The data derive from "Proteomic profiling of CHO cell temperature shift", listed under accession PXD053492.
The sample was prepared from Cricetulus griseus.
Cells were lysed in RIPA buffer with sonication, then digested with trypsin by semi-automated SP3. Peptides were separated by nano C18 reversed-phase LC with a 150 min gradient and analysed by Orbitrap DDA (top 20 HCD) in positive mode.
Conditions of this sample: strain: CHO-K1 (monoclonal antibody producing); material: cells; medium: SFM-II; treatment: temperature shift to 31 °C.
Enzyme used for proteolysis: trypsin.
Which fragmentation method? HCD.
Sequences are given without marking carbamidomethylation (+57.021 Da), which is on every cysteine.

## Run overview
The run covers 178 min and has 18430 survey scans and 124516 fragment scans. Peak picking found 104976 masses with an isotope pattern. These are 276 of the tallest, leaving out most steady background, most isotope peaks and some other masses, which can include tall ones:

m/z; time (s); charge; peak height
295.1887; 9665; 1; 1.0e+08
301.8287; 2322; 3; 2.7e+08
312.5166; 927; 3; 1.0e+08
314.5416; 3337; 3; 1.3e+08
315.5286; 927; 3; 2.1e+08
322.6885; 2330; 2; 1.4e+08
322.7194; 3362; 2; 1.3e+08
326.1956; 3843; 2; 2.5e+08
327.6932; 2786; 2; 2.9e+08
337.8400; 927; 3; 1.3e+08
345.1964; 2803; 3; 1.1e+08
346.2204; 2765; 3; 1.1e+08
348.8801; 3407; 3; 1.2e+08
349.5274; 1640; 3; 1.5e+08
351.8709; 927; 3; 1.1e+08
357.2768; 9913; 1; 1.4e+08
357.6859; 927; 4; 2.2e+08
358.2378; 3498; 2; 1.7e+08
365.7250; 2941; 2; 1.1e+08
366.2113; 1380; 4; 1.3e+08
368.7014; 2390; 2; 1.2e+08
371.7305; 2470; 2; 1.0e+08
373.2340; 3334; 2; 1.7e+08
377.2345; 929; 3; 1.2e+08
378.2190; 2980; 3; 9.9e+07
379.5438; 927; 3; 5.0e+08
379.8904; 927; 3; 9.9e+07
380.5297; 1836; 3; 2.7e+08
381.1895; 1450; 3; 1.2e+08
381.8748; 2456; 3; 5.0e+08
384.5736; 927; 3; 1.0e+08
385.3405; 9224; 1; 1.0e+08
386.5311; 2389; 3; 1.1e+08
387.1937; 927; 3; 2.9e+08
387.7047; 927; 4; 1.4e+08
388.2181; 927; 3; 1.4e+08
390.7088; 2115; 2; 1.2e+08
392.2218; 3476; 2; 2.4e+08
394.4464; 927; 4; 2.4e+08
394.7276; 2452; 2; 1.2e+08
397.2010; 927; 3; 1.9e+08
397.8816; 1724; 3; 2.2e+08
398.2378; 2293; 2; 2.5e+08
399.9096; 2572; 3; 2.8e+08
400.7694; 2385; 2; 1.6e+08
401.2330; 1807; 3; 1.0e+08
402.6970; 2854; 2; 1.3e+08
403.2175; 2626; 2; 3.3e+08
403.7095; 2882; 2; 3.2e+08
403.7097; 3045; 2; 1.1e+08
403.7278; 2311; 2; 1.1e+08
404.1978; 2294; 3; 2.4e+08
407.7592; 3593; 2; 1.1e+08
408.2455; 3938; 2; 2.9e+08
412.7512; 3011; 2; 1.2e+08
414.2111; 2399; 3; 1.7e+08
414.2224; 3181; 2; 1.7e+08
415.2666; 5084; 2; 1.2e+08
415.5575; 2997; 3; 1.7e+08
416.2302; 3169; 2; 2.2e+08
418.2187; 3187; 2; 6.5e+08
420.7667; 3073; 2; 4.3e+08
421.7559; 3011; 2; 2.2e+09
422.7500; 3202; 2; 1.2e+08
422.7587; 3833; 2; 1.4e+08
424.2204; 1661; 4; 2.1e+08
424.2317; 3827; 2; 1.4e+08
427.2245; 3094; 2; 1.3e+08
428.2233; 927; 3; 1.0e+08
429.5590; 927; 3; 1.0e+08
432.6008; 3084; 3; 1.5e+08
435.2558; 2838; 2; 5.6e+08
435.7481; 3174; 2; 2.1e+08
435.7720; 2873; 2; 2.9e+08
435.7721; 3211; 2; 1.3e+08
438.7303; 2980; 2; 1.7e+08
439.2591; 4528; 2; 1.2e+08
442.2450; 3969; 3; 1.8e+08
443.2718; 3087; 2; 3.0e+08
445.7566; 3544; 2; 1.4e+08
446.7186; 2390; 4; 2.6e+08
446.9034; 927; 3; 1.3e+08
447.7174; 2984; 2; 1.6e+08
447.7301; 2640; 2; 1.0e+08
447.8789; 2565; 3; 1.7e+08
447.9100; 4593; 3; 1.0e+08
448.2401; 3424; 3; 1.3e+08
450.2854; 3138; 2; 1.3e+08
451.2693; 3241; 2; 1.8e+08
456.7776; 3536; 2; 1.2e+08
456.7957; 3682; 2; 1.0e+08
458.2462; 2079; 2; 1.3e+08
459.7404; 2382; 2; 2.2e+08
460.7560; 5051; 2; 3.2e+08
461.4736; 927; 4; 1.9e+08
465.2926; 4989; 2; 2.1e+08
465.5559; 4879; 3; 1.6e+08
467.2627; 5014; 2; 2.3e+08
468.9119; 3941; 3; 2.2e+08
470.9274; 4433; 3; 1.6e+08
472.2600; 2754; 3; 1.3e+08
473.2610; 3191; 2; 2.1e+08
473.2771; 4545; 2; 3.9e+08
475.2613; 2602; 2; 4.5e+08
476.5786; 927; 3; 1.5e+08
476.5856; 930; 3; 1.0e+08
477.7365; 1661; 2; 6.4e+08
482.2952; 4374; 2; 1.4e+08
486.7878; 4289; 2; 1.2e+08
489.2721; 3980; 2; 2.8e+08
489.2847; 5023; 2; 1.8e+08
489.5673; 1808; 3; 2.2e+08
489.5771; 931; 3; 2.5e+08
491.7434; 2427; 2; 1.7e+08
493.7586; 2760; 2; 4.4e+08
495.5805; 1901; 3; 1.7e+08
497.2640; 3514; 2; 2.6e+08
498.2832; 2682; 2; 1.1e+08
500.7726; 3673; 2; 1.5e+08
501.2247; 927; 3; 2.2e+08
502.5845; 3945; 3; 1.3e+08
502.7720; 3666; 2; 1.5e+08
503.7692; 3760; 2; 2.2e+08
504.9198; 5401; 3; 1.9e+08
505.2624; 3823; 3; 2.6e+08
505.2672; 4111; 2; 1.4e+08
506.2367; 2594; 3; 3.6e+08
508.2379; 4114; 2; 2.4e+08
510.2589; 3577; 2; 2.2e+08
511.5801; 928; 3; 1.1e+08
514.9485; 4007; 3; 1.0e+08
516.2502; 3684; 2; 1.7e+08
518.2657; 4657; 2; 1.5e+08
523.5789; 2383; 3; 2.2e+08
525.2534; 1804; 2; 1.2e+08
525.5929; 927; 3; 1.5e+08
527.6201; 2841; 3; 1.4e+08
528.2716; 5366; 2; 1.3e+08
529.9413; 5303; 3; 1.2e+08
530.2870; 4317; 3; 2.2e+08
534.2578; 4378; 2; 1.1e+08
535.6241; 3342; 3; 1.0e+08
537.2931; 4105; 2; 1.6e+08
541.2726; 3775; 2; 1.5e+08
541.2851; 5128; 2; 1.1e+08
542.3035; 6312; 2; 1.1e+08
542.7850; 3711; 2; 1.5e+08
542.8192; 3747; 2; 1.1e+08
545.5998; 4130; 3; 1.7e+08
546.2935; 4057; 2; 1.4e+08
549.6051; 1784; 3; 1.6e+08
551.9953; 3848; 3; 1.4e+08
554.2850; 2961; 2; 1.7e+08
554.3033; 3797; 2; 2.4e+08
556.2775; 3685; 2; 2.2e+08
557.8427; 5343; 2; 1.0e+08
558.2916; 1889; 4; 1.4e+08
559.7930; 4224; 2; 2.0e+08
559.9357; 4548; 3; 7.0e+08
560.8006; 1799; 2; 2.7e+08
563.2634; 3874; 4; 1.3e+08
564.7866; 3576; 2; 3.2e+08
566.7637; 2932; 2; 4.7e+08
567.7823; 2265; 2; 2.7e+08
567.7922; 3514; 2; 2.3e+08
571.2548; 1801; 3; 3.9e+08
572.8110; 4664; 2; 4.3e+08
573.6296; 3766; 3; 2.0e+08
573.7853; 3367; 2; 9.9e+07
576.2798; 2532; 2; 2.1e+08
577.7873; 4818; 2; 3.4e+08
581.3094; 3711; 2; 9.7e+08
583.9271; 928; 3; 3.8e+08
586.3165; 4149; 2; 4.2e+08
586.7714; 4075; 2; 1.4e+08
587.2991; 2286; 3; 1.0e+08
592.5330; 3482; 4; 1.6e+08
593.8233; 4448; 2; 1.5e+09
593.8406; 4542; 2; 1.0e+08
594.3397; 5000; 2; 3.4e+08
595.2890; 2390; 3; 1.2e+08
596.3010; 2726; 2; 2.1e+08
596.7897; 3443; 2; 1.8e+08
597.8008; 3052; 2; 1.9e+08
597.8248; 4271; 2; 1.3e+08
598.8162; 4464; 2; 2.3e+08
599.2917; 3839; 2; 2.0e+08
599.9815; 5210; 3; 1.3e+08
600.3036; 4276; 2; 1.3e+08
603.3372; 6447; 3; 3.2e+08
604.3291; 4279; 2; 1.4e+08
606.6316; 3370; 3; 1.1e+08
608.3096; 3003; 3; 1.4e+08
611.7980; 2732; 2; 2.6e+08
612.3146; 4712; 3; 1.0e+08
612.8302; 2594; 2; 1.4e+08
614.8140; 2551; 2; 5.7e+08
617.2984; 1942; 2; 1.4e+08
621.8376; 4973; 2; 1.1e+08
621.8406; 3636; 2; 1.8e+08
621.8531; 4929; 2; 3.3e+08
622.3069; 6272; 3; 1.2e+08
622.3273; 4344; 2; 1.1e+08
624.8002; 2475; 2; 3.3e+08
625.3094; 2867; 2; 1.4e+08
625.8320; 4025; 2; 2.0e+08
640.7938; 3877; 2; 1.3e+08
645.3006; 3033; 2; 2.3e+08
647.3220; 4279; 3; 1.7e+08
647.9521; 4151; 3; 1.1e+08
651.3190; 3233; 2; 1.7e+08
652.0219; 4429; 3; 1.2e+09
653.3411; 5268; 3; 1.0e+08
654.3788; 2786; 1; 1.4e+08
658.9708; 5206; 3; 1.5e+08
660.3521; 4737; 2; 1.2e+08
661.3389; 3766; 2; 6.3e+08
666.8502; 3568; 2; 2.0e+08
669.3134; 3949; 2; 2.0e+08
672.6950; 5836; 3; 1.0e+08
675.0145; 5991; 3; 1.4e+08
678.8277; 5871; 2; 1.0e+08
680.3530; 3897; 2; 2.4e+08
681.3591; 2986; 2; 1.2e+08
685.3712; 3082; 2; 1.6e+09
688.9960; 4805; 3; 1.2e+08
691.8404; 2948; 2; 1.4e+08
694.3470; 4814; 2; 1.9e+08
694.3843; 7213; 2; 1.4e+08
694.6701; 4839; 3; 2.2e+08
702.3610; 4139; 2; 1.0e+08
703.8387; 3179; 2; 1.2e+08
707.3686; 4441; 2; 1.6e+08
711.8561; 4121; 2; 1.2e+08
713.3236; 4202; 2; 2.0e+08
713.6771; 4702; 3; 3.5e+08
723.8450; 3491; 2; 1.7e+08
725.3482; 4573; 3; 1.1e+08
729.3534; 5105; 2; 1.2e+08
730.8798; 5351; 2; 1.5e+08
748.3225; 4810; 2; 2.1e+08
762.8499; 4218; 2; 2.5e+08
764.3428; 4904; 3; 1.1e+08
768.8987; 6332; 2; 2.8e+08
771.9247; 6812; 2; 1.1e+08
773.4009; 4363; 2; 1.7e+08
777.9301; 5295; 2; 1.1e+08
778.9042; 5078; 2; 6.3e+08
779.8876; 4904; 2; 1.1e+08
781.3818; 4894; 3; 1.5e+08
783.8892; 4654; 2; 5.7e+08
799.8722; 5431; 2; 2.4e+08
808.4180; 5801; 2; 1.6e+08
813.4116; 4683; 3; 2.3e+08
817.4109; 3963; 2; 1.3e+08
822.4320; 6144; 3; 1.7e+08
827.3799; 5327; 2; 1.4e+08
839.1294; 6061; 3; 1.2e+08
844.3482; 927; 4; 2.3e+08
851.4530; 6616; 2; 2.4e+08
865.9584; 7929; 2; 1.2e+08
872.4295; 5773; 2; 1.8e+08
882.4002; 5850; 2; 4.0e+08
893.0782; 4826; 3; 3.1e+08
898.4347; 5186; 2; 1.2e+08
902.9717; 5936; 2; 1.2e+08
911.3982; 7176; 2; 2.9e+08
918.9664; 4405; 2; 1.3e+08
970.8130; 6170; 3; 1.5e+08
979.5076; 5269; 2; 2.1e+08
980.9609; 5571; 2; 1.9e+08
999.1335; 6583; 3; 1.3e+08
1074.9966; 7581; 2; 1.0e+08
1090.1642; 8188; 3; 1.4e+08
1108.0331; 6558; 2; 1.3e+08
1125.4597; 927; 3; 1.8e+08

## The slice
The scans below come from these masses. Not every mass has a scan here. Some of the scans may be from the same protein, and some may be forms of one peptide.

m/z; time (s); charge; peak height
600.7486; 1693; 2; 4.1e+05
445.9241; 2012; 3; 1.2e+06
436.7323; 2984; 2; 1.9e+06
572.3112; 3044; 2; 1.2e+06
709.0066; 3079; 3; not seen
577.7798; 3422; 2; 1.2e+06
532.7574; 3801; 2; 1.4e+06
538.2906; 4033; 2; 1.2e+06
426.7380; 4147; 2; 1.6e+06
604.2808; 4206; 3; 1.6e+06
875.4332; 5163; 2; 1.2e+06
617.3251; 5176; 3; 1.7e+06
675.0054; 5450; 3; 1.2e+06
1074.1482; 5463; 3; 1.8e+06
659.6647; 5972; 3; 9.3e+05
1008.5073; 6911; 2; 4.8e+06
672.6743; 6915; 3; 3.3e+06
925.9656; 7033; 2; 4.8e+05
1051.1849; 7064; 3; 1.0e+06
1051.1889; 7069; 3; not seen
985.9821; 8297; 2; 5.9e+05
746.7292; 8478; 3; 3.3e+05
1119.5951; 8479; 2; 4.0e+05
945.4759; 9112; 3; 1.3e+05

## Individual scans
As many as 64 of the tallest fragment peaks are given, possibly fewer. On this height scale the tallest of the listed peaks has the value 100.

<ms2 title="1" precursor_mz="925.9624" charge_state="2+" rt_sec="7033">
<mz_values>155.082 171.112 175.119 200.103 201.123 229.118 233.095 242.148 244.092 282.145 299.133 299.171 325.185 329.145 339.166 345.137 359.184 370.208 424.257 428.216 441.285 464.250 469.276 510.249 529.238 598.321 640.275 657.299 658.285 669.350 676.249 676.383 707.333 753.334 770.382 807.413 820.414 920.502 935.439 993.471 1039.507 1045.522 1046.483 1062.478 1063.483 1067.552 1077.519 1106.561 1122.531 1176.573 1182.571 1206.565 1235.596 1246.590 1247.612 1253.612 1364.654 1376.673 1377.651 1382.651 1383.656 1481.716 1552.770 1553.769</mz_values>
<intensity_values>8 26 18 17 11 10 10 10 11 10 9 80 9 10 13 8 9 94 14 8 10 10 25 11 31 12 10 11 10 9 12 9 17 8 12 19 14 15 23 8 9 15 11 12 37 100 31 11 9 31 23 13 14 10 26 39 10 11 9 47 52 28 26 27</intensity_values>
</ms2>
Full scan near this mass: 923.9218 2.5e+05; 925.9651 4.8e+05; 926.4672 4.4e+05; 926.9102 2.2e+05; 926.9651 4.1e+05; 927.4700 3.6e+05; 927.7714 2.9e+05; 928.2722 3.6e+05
Annotated peaks: 171.112 is b2; 200.103 is internal QA; 201.123 is internal SL; 229.118 is internal VE; 242.148 is internal LQ; 282.145 is b3-NH3; 299.171 is b3; 370.208 is b4; 469.276 is b5; 510.249 is internal LQHM; 529.238 is y4; 598.321 is b6; 640.275 is y5-NH3; 657.299 is y5; 669.350 is b7; 770.382 is y6; 1067.552 is y9; 1182.571 is y10; 1235.596 is y11-H2O; 1253.612 is y11; 1364.654 is y12-H2O; 1382.651 is y12; 1383.656 is y12 isotope; 1481.716 is y13; 1552.770 is y14; 1553.769 is y14 isotope
Rank 1: GLQAVEADPSLLQHMLE 99%
Protein: Death domain-containing protein CRADD (Cradd, A0A9J7F503)

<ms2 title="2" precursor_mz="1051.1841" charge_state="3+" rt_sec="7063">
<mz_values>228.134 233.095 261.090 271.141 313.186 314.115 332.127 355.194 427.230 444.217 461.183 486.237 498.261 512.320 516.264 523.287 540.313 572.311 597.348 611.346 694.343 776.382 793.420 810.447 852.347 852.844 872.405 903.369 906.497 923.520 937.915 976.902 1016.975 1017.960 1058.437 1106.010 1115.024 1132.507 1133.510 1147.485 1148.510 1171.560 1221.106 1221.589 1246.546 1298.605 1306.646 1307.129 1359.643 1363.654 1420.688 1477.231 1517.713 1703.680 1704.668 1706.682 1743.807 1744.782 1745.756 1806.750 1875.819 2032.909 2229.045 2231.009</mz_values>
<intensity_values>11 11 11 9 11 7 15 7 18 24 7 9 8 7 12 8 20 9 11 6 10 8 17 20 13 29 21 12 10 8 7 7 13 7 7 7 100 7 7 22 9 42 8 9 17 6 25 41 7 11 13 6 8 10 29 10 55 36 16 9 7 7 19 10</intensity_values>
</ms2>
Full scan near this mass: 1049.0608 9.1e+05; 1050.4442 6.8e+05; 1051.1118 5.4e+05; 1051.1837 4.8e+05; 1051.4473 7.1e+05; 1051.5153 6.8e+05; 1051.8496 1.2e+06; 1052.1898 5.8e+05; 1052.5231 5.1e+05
Annotated peaks: 228.134 is b2; 906.497 is y7-NH3; 923.520 is y7; 937.915 is b16++; 1106.010 is b19-H2O++; 1115.024 is b19++; 1745.756 is b15; 2229.045 is b19
Rank 1: VQHDLNSGVFNYQENEIIQQIVRHDR 60%; alternatively something unlisted 40%
Protein: Hyperpolarization-activated, cyclic nucleotide-gated K+ 4 (Hcn4, A0A8C2N7Y8), if the peptide is right

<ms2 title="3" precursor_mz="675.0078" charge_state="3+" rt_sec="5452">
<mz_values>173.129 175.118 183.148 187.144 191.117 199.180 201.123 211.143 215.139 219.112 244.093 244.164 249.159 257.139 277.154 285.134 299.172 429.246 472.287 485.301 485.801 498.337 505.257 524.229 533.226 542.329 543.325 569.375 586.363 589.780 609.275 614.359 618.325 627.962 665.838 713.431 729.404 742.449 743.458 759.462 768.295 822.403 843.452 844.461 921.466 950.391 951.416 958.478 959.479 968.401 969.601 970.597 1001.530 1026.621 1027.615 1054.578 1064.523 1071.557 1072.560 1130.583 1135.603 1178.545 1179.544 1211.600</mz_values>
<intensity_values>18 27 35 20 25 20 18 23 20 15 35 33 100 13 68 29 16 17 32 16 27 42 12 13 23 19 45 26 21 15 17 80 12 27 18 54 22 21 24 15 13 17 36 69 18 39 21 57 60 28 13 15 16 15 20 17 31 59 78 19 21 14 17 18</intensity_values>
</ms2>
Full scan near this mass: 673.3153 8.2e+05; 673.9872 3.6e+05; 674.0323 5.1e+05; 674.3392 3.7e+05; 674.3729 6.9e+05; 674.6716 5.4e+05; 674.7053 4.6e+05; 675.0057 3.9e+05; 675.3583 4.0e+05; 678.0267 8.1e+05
Annotated peaks: 175.118 is y1; 299.172 is y6-NH3++; 472.287 is y4; 524.229 is b10-H2O++; 533.226 is b10++; 543.325 is y5; 589.780 is b11++; 614.359 is y6; 713.431 is y7; 768.295 is b7; 844.461 is y8; 950.391 is b9-H2O; 968.401 is b9; 1178.545 is b11; 1179.544 is b11 isotope
Rank 1: DNHSQADLSPLMVAAPISR as its M+1 isotope 99%
Protein: SH3 domain-binding protein 1 (Sh3bp1, A0A9J7FI54)

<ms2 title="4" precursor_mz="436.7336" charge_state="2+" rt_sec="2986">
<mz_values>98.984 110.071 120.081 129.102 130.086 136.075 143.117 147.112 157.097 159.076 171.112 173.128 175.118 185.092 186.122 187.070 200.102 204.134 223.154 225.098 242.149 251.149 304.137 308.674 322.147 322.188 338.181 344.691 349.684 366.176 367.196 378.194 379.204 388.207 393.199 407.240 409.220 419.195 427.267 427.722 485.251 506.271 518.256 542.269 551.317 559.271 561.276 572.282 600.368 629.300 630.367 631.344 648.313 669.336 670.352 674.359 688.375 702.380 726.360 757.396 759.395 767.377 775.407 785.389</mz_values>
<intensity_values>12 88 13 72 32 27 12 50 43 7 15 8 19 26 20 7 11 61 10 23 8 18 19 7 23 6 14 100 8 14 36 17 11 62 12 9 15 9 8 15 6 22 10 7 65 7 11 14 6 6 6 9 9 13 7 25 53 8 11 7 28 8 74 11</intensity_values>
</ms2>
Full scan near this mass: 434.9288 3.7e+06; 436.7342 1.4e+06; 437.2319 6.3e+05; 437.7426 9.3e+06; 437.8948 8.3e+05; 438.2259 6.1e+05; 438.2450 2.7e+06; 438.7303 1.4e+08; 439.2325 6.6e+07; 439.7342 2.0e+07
Annotated peaks: 110.071 is imm. H; 129.102 is y1-H2O; 130.086 is y1-NH3; 136.075 is imm. Y; 147.112 is y1; 157.097 is a2; 185.092 is b2; 186.122 is y2-H2O; 204.134 is y2; 223.154 is internal HL-CO; 225.098 is internal SH; 251.149 is internal HL; 304.137 is b3-H2O; 322.147 is b3; 322.188 is internal HLA; 338.181 is internal SHL; 344.691 is y6++; 367.196 is y3; 379.204 is y7-H2O++; 388.207 is y7++; 409.220 is internal SHLA; 485.251 is internal HLAY; 506.271 is b5; 551.317 is y5; 669.336 is b6; 688.375 is y6; 726.360 is b7; 757.396 is y7-H2O; 775.407 is y7
Rank 1: PSHLAYGK 99%
Protein: peptidylprolyl isomerase (Fkbp11, A0A9J7FAH4)

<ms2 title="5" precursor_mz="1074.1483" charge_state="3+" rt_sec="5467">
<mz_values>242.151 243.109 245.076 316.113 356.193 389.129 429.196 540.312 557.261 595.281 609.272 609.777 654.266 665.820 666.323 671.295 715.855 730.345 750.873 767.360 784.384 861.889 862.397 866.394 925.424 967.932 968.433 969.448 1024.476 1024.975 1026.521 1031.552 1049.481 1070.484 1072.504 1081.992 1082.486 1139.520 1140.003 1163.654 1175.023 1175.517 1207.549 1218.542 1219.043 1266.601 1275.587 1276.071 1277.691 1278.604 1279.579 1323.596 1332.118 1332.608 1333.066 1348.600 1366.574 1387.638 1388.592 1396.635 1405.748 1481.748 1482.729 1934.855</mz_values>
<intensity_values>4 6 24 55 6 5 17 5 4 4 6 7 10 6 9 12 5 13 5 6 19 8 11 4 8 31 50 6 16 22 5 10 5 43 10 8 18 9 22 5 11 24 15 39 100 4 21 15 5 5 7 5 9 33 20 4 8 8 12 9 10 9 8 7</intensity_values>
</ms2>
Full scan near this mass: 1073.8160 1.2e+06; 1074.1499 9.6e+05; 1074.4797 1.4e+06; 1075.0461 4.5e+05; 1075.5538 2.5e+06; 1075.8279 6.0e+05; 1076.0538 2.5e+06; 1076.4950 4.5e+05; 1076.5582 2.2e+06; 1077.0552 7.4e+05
Annotated peaks: 242.151 is internal LQ; 243.109 is internal QN; 245.076 is b2; 316.113 is b3; 356.193 is internal LQN; 389.129 is internal SADD; 429.196 is b4; 557.261 is b5; 595.281 is y10-H2O++; 654.266 is b6-NH3; 666.323 is y12-H2O++; 671.295 is b6; 730.345 is y6; 767.360 is b7-NH3; 784.384 is b7; 862.397 is y16++; 925.424 is b9-NH3; 968.433 is y18++; 1024.975 is y19++; 1070.484 is y9; 1082.486 is y20++; 1140.003 is y21++; 1175.517 is y22++; 1207.549 is y10; 1219.043 is y23++; 1275.587 is y24++; 1278.604 is y11; 1323.596 is y25-H2O++; 1332.608 is y25++; 1387.638 is y26-H2O++; 1396.635 is y26++
Rank 1: DEALQNISADDLPDSASQ[+0.9840]AAHPQDSAFSYR 80%; alternatively something unlisted 20%
Protein: GTPase-activating protein and VPS9 domain-containing protein 1 (Gapvd1, A0A8C2QG51), if the peptide is right

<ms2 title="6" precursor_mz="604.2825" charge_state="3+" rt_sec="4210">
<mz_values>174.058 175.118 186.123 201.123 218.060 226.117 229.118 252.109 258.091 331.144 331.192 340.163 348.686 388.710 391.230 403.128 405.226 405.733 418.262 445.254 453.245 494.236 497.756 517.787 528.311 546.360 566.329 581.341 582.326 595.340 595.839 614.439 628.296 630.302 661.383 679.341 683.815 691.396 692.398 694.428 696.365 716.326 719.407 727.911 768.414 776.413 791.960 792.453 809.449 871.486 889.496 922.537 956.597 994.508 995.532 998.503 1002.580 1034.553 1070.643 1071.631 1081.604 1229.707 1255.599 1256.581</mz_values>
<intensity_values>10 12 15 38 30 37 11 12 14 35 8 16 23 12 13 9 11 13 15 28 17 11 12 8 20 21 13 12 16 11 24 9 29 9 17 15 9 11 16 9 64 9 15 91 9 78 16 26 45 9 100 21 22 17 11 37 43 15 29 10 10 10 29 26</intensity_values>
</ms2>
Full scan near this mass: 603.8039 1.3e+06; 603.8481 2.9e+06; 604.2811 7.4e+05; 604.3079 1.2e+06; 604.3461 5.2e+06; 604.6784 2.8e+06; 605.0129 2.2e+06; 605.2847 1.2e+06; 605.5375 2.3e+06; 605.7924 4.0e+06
Annotated peaks: 175.118 is y1; 218.060 is b2; 331.144 is b3; 494.236 is y12+++; 628.296 is y10++; 683.815 is y11-NH3++; 998.503 is y8; 1255.599 is y10
Rank 1: CGLPQPCPEEHLAFR 90%
Protein: Glucose-6-phosphate 1-dehydrogenase (H671_xg20764, A0A061HUL7)
Further peaks fit a co-eluting peptide: DLKPQNLLIDDKGTIK, charge 3, m/z 604.35; its peaks: 229.118 is b2; 546.360 is y5; 582.326 is b5; 661.383 is y6; 696.365 is b6; 776.413 is y7; 809.449 is b7; 889.496 is y8; 922.537 is b8; 1002.580 is y9; 1229.707 is y11

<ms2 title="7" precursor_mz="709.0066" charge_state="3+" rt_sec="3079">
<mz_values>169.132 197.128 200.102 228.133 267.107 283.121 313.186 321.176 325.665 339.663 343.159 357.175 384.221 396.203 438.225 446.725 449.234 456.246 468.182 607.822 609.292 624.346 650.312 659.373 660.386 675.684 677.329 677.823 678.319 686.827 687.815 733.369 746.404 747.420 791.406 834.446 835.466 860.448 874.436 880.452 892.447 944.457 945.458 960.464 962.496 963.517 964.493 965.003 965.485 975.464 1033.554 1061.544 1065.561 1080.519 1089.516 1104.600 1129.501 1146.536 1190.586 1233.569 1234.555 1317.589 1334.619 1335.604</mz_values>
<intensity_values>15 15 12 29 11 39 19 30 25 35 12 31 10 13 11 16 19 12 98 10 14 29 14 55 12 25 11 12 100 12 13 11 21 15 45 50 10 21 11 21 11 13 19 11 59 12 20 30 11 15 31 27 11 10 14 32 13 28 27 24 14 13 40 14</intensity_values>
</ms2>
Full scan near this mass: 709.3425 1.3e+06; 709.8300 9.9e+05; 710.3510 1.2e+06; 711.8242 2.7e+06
Annotated peaks: 267.107 is b2; 283.121 is b5++; 321.176 is y3; 339.663 is b6++; 396.203 is b7++; 446.725 is b8++; 449.234 is y4; 468.182 is b4; 659.373 is y6; 678.319 is b6; 746.404 is y7; 791.406 is b7; 860.448 is y8; 874.436 is b8-H2O; 892.447 is b8; 975.464 is y9; 1089.516 is y10; 1129.501 is y11-NH3; 1146.536 is y11; 1233.569 is y12; 1317.589 is y13-NH3; 1334.619 is y13
Rank 1: HESNPLITSGNDNSPIQSSK 99%
Protein: Trans-Golgi network integral membrane protein 2 (Tgoln2, A0A9J7GGY1)

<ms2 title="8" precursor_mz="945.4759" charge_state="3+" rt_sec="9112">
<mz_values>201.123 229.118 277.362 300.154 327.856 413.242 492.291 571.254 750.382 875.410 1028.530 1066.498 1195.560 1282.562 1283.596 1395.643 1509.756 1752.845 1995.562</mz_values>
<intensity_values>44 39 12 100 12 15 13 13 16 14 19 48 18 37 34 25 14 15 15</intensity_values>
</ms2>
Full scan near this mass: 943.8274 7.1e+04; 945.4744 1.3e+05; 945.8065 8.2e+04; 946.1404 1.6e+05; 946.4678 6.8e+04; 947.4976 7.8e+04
Annotated peaks: 201.123 is a2; 229.118 is b2; 300.154 is b3; 413.242 is b4; 492.291 is y4; 571.254 is internal PIEAC; 750.382 is y6; 1066.498 is y9; 1195.560 is y10; 1282.562 is y11; 1395.643 is y12; 1752.845 is y15
Rank 1: DIALPIEACVLMLLSEGMQEEGLFR 90%
Protein: SH3 domain-binding protein 1 (Sh3bp1, A0A9J7FI54)

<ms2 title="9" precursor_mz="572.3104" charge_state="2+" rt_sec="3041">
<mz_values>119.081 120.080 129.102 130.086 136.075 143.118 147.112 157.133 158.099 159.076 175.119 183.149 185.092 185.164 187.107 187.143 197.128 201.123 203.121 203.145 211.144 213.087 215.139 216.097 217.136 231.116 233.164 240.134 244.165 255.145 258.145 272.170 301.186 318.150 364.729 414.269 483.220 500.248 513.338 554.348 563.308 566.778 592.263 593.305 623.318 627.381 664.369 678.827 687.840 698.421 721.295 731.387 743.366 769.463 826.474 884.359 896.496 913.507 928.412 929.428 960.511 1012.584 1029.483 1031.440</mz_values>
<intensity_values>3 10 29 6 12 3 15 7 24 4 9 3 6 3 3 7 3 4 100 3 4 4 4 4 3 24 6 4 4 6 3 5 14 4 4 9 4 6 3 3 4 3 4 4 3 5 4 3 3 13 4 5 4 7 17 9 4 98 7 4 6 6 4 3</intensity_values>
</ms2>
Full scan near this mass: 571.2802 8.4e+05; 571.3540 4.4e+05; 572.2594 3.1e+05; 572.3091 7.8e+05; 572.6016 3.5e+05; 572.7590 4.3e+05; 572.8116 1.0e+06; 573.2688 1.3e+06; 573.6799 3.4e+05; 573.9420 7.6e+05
Annotated peaks: 129.102 is y1-H2O; 130.086 is y1-NH3; 147.112 is y1; 187.107 is internal VS; 203.121 is a2; 216.097 is internal SGA; 231.116 is b2; 244.165 is y2; 301.186 is y3; 318.150 is b3; 414.269 is y4; 513.338 is y5; 563.308 is parent-H2O++; 627.381 is y6; 698.421 is y7; 769.463 is y8; 826.474 is y9; 913.507 is y10; 1012.584 is y11
Rank 1: MVSGAANVIGPK 99%
Protein: Glucose-6-phosphate 1-dehydrogenase (H671_xg20764, A0A061HUL7)

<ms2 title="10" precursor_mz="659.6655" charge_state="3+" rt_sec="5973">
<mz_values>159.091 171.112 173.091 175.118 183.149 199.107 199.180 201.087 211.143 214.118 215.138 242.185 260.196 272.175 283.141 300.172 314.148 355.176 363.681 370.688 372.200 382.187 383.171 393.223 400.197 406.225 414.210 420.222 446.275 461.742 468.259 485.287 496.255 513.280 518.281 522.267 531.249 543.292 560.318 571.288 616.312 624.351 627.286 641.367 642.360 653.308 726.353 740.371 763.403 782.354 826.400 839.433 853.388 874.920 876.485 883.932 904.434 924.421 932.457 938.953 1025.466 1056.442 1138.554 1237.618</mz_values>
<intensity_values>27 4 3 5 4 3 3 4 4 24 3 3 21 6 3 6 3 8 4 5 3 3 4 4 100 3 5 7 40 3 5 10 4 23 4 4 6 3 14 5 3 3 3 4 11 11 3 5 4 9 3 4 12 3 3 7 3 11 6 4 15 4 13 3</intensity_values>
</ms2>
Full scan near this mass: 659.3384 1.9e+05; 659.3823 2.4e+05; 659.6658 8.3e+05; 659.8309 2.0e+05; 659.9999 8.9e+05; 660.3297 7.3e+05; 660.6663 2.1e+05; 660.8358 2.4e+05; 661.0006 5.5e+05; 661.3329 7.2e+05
Annotated peaks: 175.118 is y1; 183.149 is a2; 211.143 is b2; 370.688 is b7++; 393.223 is y3; 420.222 is b8++; 518.281 is b10-H2O++; 522.267 is y4; 627.286 is internal PTFGSH; 653.308 is y5; 740.371 is b7; 782.354 is y6; 839.433 is b8; 853.388 is y7; 874.920 is y16-H2O++; 883.932 is y16++; 924.421 is y8; 932.457 is y17++; 1025.466 is y9; 1138.554 is y10; 1237.618 is y11
Rank 1: LPTFGSHVLTAAEMEAFR 99%
Protein: GTPase-activating protein and VPS9 domain-containing protein 1 (Gapvd1, A0A8C2QG51)

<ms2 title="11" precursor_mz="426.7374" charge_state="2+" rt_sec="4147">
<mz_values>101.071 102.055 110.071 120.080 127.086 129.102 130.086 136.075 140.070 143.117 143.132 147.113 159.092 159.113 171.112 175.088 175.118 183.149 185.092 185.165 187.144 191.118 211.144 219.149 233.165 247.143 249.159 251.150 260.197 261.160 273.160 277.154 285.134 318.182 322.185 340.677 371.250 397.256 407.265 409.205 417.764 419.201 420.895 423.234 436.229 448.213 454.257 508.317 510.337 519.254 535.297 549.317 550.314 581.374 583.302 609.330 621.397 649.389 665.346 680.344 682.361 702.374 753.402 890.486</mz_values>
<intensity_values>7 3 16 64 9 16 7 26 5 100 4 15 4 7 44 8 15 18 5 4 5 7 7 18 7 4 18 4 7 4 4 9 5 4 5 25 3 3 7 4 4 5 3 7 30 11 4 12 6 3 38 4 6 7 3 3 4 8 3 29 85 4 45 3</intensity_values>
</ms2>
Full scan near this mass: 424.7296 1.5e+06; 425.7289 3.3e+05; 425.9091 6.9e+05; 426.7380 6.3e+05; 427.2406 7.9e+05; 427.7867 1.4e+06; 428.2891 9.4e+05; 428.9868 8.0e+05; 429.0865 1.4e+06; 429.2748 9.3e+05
Annotated peaks: 120.080 is imm. F; 143.117 is a2; 171.112 is b2; 175.118 is y1; 219.149 is internal FV-CO; 247.143 is internal FV; 318.182 is b3; 322.185 is y2; 419.201 is y3-NH3; 436.229 is y3; 535.297 is y4; 682.361 is y5; 753.402 is y6
Rank 1: VAFVNFR 99%
Protein: RNA-binding protein 15 (Rbm15, A0A8C2L987)

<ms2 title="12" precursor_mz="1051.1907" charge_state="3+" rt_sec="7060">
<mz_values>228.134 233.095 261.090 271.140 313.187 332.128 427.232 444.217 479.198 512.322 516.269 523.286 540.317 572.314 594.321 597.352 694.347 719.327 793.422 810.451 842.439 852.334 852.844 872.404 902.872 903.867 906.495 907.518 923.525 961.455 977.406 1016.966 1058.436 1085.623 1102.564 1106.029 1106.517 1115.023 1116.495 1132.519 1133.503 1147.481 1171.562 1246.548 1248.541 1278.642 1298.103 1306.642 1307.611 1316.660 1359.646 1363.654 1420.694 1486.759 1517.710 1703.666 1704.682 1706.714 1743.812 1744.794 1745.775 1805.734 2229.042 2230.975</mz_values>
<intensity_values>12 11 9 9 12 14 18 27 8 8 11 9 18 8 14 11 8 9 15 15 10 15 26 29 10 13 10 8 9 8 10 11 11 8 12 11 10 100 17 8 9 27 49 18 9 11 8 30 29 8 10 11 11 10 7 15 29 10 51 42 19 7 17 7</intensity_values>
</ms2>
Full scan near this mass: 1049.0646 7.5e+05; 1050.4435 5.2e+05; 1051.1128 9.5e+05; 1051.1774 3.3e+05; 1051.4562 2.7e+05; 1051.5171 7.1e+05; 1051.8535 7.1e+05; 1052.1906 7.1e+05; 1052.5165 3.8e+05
Annotated peaks: 228.134 is b2; 1106.029 is b19-H2O++; 1106.517 is b19-NH3++; 1115.023 is b19++; 1745.775 is b15; 2229.042 is b19
Rank 1: VQHDLNSGVFNYQENEIIQQIVRHDR 60%; alternatively something unlisted 40%
Protein: Hyperpolarization-activated, cyclic nucleotide-gated K+ 4 (Hcn4, A0A8C2N7Y8), if the peptide is right

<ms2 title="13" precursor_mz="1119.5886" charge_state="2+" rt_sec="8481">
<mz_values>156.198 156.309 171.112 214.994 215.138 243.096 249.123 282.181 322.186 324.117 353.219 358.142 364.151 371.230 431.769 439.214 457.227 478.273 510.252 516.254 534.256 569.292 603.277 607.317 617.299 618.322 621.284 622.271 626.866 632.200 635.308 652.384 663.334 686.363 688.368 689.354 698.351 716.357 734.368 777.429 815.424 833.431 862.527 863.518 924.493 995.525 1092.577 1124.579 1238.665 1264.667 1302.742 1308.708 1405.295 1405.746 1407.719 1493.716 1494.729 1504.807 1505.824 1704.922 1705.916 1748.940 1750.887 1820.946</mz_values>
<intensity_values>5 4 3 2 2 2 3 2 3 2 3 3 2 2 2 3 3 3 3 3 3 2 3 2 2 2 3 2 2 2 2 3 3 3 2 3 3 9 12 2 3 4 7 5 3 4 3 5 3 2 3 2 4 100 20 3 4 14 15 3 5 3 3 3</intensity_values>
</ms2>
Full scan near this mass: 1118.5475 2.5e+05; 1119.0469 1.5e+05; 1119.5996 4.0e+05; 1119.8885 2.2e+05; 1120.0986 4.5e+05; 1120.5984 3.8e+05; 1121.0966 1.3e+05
Annotated peaks: 171.112 is b2; 249.123 is internal FT; 282.181 is internal PAL; 322.186 is y2; 364.151 is internal FTD; 478.273 is y4; 534.256 is b5; 603.277 is b6-H2O; 607.317 is y5; 621.284 is b6; 716.357 is b7-H2O; 734.368 is b7; 777.429 is y7; 815.424 is b8-H2O; 833.431 is b8; 924.493 is y8; 995.525 is y9; 1124.579 is y10; 1308.708 is y12; 1405.746 is y13; 1504.807 is y14; 1704.922 is y16; 1705.916 is y16 isotope
Rank 1: AVFTDSLVPALEAFGLEGVFR 99%
Protein: 2',5'-phosphodiesterase 12 (Pde12, A0A8C2MTM5)

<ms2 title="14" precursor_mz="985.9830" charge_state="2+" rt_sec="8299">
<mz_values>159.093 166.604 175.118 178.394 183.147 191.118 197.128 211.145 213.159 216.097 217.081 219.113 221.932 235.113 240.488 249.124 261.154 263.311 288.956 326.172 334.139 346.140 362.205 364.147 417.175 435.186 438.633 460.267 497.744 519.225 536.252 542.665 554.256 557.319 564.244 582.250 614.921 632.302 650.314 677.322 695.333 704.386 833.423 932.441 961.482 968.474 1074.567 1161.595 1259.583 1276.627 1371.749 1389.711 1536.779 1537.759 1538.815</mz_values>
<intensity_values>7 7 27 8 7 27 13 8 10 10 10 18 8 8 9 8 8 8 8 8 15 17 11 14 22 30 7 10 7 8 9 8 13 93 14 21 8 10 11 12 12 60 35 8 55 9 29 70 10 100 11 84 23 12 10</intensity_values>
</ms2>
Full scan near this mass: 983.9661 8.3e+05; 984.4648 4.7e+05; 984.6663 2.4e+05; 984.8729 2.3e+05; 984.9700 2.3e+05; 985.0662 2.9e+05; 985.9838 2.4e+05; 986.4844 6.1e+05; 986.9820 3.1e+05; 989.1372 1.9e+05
Annotated peaks: 159.093 is imm. W; 175.118 is y1; 191.118 is a2; 217.081 is internal DT; 219.113 is b2; 249.124 is internal TF; 334.139 is b3; 346.140 is internal FDT-H2O; 362.205 is internal TFL; 364.147 is internal FDT; 417.175 is b4-H2O; 435.186 is b4; 460.267 is y3; 554.256 is a5; 557.319 is y4; 564.244 is b5-H2O; 582.250 is b5; 677.322 is b6-H2O; 695.333 is b6; 704.386 is y5; 833.423 is y6; 961.482 is y7; 1074.567 is y8; 1161.595 is y9; 1259.583 is y10-NH3; 1276.627 is y10; 1389.711 is y11; 1536.779 is y12
Rank 1: AFDTFLDSLQEFPWVR 99%
Protein: Death domain-containing protein CRADD (Cradd, A0A9J7F503)

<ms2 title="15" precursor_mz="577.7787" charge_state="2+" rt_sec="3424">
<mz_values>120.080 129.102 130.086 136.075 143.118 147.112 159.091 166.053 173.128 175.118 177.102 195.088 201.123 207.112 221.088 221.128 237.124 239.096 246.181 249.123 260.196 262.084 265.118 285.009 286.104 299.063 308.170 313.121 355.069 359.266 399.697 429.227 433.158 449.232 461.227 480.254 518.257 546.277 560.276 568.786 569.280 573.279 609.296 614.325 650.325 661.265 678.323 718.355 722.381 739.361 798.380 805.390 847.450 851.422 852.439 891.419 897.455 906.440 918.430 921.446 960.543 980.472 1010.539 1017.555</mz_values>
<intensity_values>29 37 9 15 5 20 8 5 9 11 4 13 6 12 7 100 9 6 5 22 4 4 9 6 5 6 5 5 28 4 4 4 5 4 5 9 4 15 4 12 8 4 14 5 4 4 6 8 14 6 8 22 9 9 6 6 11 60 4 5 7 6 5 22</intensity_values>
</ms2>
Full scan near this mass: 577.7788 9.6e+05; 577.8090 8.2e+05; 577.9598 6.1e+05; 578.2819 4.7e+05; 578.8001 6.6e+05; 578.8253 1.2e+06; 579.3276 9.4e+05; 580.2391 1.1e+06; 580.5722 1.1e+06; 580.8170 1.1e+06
Annotated peaks: 120.080 is imm. F; 129.102 is y1-H2O; 130.086 is y1-NH3; 147.112 is y1; 221.128 is a2; 246.181 is y2; 249.123 is b2; 359.266 is y3; 518.257 is y9-H2O++; 718.355 is y6; 805.390 is y7; 906.440 is y8
Rank 1: TFTSEDDLVK 99%
Protein: AP-3 complex subunit beta (Ap3b1, G3H316)
Further peaks fit a co-eluting peptide: SSEEIESAFR, charge 2, m/z 577.77; its peaks: 175.118 is y1; 433.158 is b4; 480.254 is y4; 609.296 is y5; 722.381 is y6; 851.422 is y7; 980.472 is y8

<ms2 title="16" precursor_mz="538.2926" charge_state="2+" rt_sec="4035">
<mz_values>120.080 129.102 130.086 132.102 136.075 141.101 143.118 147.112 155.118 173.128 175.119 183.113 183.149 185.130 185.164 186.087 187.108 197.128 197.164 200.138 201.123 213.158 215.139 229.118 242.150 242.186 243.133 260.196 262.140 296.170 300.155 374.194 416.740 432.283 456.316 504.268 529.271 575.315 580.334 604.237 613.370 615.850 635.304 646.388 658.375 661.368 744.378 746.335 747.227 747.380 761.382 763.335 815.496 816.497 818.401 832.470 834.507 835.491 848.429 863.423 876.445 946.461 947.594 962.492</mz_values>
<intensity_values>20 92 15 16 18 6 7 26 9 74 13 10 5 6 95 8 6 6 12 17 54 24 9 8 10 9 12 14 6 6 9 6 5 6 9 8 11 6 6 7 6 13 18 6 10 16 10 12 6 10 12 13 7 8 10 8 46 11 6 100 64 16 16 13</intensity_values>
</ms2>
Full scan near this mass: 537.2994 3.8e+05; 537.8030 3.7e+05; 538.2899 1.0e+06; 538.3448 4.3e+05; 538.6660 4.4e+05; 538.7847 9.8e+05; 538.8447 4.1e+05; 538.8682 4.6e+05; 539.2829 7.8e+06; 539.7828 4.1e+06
Annotated peaks: 129.102 is y1-H2O; 130.086 is y1-NH3; 147.112 is y1; 185.164 is a2; 213.158 is b2; 260.196 is y2; 661.368 is y5; 863.423 is y7; 962.492 is y8
Rank 1: LVSDWNTLK 99%
Protein: SH3 domain-binding protein 1 (Sh3bp1, A0A9J7FI54)
Further peaks fit a co-eluting peptide: KIAFAITAIK, charge 2, m/z 538.34; its peaks: 242.186 is b2; 432.283 is y4; 816.497 is b8; 834.507 is y8; 947.594 is y9

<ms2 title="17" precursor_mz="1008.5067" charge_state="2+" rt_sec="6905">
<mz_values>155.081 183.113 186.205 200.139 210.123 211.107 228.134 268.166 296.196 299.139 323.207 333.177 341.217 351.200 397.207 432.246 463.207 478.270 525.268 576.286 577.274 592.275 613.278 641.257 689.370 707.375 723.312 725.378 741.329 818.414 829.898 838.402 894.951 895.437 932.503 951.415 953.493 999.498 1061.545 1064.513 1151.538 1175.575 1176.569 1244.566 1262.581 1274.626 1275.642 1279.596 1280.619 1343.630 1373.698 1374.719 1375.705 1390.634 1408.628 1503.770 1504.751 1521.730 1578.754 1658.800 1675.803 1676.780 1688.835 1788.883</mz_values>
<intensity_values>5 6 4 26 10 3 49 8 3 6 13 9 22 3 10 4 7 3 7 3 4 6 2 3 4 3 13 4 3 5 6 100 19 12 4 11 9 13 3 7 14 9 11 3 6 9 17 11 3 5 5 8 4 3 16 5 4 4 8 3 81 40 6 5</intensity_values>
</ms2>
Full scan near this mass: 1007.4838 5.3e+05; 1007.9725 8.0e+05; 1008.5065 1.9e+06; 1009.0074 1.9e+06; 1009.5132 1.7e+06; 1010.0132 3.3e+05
Annotated peaks: 155.081 is internal PG; 200.139 is a2; 210.123 is b2-H2O; 211.107 is b2-NH3; 228.134 is b2; 268.166 is internal IPG; 323.207 is b3-H2O; 333.177 is y3; 341.217 is b3; 397.207 is internal PGLE; 432.246 is y4; 478.270 is b5-NH3; 525.268 is internal PGLEQ; 576.286 is y10++; 592.275 is y5; 723.312 is y6; 829.898 is y15-NH3++; 838.402 is y15++; 894.951 is y16++; 951.415 is y8; 999.498 is parent-H2O++; 1064.513 is y9; 1151.538 is y10; 1262.581 is y11-NH3; 1279.596 is y11; 1390.634 is y12-H2O; 1408.628 is y12; 1521.730 is y13; 1578.754 is y14; 1658.800 is y15-NH3; 1675.803 is y15; 1788.883 is y16
Rank 1: QVIPGLEQSLLDMCVGEK 99%
Protein: peptidylprolyl isomerase (Fkbp11, A0A9J7FAH4)
Further peaks fit a co-eluting peptide: YYGGAEVVDEIELLCQR, charge 2, m/z 1007.48; its peaks: 463.207 is y3; 641.257 is b6; 689.370 is y5; 818.414 is y6; 1175.575 is y9; 1373.698 is y11

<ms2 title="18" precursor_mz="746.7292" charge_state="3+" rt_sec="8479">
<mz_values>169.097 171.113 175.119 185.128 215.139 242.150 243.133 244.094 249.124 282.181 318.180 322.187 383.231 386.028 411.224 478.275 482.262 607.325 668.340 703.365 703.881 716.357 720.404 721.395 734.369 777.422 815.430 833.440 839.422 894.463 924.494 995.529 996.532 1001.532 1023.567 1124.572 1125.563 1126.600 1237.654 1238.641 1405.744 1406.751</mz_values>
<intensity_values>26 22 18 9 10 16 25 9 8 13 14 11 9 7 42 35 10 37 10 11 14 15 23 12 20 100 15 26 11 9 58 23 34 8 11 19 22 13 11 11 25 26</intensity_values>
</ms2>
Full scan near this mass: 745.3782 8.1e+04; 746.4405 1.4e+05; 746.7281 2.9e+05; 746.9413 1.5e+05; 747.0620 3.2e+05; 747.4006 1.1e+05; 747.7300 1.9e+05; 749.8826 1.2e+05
Same neutral mass as scan 13, at another charge and at about the same time. Recurring here: scan 13's y2, y4, y5, y7, y8, y9, y10 and y13.
Annotated peaks: 169.097 is internal PA; 171.113 is b2; 175.119 is y1; 185.128 is internal AL; 215.139 is internal LE-CO; 243.133 is internal LE; 249.124 is internal FT; 282.181 is internal PAL; 318.180 is b3; 322.187 is y2; 411.224 is internal PALE; 478.275 is y4; 482.262 is internal PALEA; 607.325 is y5; 716.357 is b7-H2O; 720.404 is y6; 734.369 is b7; 777.422 is y7; 815.430 is b8-H2O; 833.440 is b8; 924.494 is y8; 995.529 is y9; 1001.532 is b10; 1124.572 is y10; 1237.654 is y11; 1405.744 is y13; 1406.751 is y13 isotope
Rank 1: AVFTDSLVPALEAFGLEGVFR 99%
Protein: 2',5'-phosphodiesterase 12 (Pde12, A0A8C2MTM5)

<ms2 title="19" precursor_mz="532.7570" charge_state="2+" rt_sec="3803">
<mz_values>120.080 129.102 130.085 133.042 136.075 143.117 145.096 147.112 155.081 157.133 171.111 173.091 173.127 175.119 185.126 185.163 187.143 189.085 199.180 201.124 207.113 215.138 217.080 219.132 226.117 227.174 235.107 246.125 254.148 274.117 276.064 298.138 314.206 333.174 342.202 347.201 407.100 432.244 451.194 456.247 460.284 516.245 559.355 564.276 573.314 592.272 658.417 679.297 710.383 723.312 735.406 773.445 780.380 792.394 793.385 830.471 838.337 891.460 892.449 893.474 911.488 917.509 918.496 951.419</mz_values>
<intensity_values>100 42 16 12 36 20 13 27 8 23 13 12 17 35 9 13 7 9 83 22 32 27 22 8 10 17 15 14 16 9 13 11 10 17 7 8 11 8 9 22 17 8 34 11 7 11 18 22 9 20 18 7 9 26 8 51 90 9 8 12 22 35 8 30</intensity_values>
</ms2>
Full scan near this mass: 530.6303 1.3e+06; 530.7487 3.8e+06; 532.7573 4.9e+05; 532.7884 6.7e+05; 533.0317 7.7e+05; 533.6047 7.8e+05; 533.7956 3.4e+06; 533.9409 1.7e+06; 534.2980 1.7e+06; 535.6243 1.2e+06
Compared with scan 17, this peptide measures about 951.50 Da lighter. Shared peaks include scan 17's y3, y4, y5, y6 and y8.
Annotated peaks: 129.102 is y1-H2O; 130.085 is y1-NH3; 133.042 is imm. C(cam); 147.112 is y1; 199.180 is a2; 227.174 is b2; 314.206 is a3; 333.174 is y3; 342.202 is b3; 407.100 is internal DMC; 432.244 is y4; 592.272 is y5; 723.312 is y6; 838.337 is y7; 951.419 is y8
Rank 1: LLDMCVGEK 99%
Protein: peptidylprolyl isomerase (Fkbp11, A0A9J7FAH4)

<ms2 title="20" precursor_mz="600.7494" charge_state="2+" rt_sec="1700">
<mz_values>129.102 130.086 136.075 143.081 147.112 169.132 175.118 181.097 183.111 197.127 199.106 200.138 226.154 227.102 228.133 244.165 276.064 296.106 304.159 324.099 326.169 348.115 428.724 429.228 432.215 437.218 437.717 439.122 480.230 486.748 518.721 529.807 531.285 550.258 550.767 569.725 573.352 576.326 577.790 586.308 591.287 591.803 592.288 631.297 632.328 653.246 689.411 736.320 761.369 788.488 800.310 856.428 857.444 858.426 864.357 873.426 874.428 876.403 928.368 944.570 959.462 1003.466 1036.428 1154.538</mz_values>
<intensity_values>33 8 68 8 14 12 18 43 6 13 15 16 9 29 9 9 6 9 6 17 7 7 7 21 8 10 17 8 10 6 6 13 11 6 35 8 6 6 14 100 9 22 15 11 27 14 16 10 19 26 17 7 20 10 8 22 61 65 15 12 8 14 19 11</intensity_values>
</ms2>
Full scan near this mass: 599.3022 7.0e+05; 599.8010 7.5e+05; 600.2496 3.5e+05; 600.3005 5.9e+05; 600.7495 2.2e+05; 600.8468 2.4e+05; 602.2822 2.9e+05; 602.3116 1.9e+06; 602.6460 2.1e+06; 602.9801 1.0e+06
Annotated peaks: 136.075 is imm. Y; 175.118 is y1; 296.106 is a2; 304.159 is y2; 324.099 is b2; 432.215 is y3; 439.122 is b3; 518.721 is y8++; 531.285 is y4; 632.328 is y5; 761.369 is y6; 876.403 is y7; 1036.428 is y8
Rank 1: YCDETVQER as its M+1 isotope 99%
Protein: Protein O-glucosyltransferase 1 (H671_4g13180, A0A061I158)

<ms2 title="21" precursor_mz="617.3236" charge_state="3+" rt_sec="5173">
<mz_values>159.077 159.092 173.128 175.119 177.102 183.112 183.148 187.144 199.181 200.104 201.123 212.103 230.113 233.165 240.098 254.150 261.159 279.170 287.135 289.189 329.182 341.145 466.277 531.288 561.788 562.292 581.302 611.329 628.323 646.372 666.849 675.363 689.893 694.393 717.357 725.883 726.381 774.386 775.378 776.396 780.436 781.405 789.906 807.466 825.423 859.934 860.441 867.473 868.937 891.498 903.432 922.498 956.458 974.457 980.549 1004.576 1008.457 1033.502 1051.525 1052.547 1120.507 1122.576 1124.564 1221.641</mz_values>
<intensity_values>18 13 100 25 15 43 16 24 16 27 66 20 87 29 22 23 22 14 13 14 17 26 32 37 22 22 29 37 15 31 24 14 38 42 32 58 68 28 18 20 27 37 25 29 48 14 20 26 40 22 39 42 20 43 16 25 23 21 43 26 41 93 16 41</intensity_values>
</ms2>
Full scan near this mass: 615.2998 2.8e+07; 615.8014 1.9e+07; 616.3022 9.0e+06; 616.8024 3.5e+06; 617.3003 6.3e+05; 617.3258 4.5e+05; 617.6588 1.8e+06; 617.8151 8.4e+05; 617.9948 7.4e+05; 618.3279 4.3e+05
Annotated peaks: 159.077 is internal SA; 173.128 is a2; 175.119 is y1; 183.112 is b2-H2O; 200.104 is internal AQ; 201.123 is b2; 212.103 is internal QT-H2O; 230.113 is internal QT; 254.150 is b3-H2O; 287.135 is internal SAQ; 329.182 is internal TQV; 466.277 is y3; 561.788 is y9++; 562.292 is y9++ isotope; 581.302 is y4; 611.329 is y10++; 666.849 is y11-NH3++; 675.363 is y11++; 694.393 is y5; 717.357 is y12-NH3++; 725.883 is y12++; 726.381 is y12++ isotope; 781.405 is b8-H2O; 789.906 is y13++; 807.466 is y6; 825.423 is y14++; 859.934 is y15-H2O++; 860.441 is y15-NH3++; 868.937 is y15++; 922.498 is y7; 1051.525 is y8; 1122.576 is y9; 1221.641 is y10
Rank 1: LSAQTQVAEDILDKYR 99%
Protein: GTPase-activating protein and VPS9 domain-containing protein 1 (Gapvd1, A0A8C2QG51)

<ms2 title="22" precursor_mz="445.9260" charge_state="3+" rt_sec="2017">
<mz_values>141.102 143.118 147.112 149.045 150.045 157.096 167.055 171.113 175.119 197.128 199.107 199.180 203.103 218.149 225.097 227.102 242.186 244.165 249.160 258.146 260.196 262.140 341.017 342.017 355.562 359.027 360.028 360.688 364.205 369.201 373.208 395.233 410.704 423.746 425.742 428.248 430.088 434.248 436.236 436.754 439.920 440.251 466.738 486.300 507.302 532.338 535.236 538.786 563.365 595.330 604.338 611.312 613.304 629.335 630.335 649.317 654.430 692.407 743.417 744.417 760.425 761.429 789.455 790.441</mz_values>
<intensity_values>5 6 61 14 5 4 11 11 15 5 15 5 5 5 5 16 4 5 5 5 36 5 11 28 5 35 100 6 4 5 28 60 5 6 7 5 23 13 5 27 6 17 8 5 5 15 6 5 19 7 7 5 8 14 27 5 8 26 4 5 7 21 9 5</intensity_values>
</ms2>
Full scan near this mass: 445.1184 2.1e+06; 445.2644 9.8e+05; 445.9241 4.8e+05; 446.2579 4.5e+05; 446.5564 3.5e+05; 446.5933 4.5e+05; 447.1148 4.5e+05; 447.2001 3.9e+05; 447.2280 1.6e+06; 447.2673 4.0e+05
Annotated peaks: 147.112 is y1; 242.186 is b2; 258.146 is y2-H2O; 360.688 is b6-NH3++; 369.201 is b6++; 373.208 is y3; 425.742 is b7++; 439.920 is parent-H2O+++; 440.251 is parent-NH3+++; 507.302 is b4; 538.786 is y9-H2O++; 595.330 is b10++; 604.338 is y10++
Rank 1: KLQHTELLPEK 99%
Protein: Protein O-glucosyltransferase 1 (H671_4g13180, A0A061I158)

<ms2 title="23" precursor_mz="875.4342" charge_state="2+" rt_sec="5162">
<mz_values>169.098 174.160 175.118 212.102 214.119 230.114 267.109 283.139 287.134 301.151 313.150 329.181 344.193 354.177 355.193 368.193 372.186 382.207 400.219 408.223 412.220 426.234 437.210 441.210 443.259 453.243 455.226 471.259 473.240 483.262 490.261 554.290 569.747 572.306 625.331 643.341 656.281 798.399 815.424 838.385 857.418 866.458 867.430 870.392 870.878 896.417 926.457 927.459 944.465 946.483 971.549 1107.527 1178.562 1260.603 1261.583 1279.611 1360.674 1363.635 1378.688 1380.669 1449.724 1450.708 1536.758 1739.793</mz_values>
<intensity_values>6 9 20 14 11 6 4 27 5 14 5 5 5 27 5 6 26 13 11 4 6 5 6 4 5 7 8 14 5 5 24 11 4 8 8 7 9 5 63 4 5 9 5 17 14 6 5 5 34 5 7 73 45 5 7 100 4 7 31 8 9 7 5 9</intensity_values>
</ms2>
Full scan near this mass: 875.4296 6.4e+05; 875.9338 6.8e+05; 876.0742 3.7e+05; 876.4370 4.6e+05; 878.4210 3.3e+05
Annotated peaks: 175.118 is y1; 212.102 is internal AAS-H2O; 214.119 is b3; 230.114 is internal AAS; 283.139 is b4-H2O; 301.151 is b4; 329.181 is internal ASAV; 344.193 is a5; 354.177 is b5-H2O; 372.186 is b5; 443.259 is a6; 453.243 is b6-H2O; 471.259 is b6; 473.240 is y4-NH3; 490.261 is y4; 554.290 is b7-H2O; 572.306 is b7; 625.331 is b8-H2O; 643.341 is b8; 798.399 is y7-NH3; 815.424 is y7; 926.457 is y8-H2O; 927.459 is y8-NH3; 944.465 is y8; 1107.527 is y9; 1178.562 is y10; 1260.603 is b13; 1261.583 is y11-H2O; 1279.611 is y11; 1360.674 is y12-H2O; 1378.688 is y12; 1449.724 is y13; 1536.758 is y14
Rank 1: AAASAVTAYEPLDSLDR 99%
Protein: RNA-binding protein 15 (Rbm15, A0A8C2L987)

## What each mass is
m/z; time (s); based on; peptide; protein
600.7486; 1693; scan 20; YCDETVQER as its M+1 isotope; Protein O-glucosyltransferase 1 (A0A061I158)
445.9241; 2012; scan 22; KLQHTELLPEK; Protein O-glucosyltransferase 1 (A0A061I158)
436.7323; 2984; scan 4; PSHLAYGK; Fkbp11
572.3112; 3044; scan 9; MVSGAANVIGPK; Glucose-6-phosphate 1-dehydrogenase (A0A061HUL7)
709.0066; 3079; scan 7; HESNPLITSGNDNSPIQSSK; Tgoln2
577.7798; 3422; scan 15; TFTSEDDLVK; Ap3b1
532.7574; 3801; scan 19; LLDMCVGEK; Fkbp11
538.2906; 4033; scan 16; LVSDWNTLK; Sh3bp1
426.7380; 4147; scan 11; VAFVNFR; Rbm15
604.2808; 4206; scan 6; CGLPQPCPEEHLAFR; Glucose-6-phosphate 1-dehydrogenase (A0A061HUL7)
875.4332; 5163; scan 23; AAASAVTAYEPLDSLDR; Rbm15
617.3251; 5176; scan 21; LSAQTQVAEDILDKYR; Gapvd1
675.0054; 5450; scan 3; DNHSQADLSPLMVAAPISR as its M+1 isotope; Sh3bp1
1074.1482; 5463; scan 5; DEALQNISADDLPDSASQ[+0.9840]AAHPQDSAFSYR (uncertain); Gapvd1, if the peptide is right
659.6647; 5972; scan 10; LPTFGSHVLTAAEMEAFR; Gapvd1
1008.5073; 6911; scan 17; QVIPGLEQSLLDMCVGEK; Fkbp11
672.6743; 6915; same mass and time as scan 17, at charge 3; QVIPGLEQSLLDMCVGEK; Fkbp11
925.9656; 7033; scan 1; GLQAVEADPSLLQHMLE; Cradd
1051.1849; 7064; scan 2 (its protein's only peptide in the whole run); VQHDLNSGVFNYQENEIIQQIVRHDR (uncertain); Hcn4, if the peptide is right (rests on one peptide)
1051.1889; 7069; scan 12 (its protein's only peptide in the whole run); VQHDLNSGVFNYQENEIIQQIVRHDR (uncertain); Hcn4, if the peptide is right (rests on one peptide)
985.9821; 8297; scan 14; AFDTFLDSLQEFPWVR; Cradd
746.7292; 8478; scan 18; AVFTDSLVPALEAFGLEGVFR; Pde12
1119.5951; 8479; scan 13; AVFTDSLVPALEAFGLEGVFR; Pde12
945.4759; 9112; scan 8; DIALPIEACVLMLLSEGMQEEGLFR; Sh3bp1

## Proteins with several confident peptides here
- Scans 1 and 14: 2 peptides of Death domain-containing protein CRADD (Cradd, A0A9J7F503). These scans cover residues 106-121 and 221-237 of its 237 residues.
- Scans 3, 8 and 16: 3 peptides of SH3 domain-binding protein 1 (Sh3bp1, A0A9J7FI54). These scans cover residues 148-156, 263-281 and 297-321 of its 692 residues.
- Scans 4, 17 and 19: 3 peptides of peptidylprolyl isomerase (Fkbp11, A0A9J7FAH4). These scans cover residues 91-108 and 114-121 of its 221 residues.
- Scans 6 and 9: 2 peptides of Glucose-6-phosphate 1-dehydrogenase (H671_xg20764, A0A061HUL7). These scans cover residues 588-614 of its 1315 residues.
- Scans 10 and 21: 2 peptides of GTPase-activating protein and VPS9 domain-containing protein 1 (Gapvd1, A0A8C2QG51). These scans cover residues 898-915 and 1047-1062 of its 1485 residues. Scan 5 may belong here too.
- Scans 11 and 23: 2 peptides of RNA-binding protein 15 (Rbm15, A0A8C2L987). These scans cover residues 216-222 and 599-615 of its 960 residues.
- Scans 20 and 22: 2 peptides of Protein O-glucosyltransferase 1 (H671_4g13180, A0A061I158). These scans cover residues 372-380 and 399-409 of its 445 residues.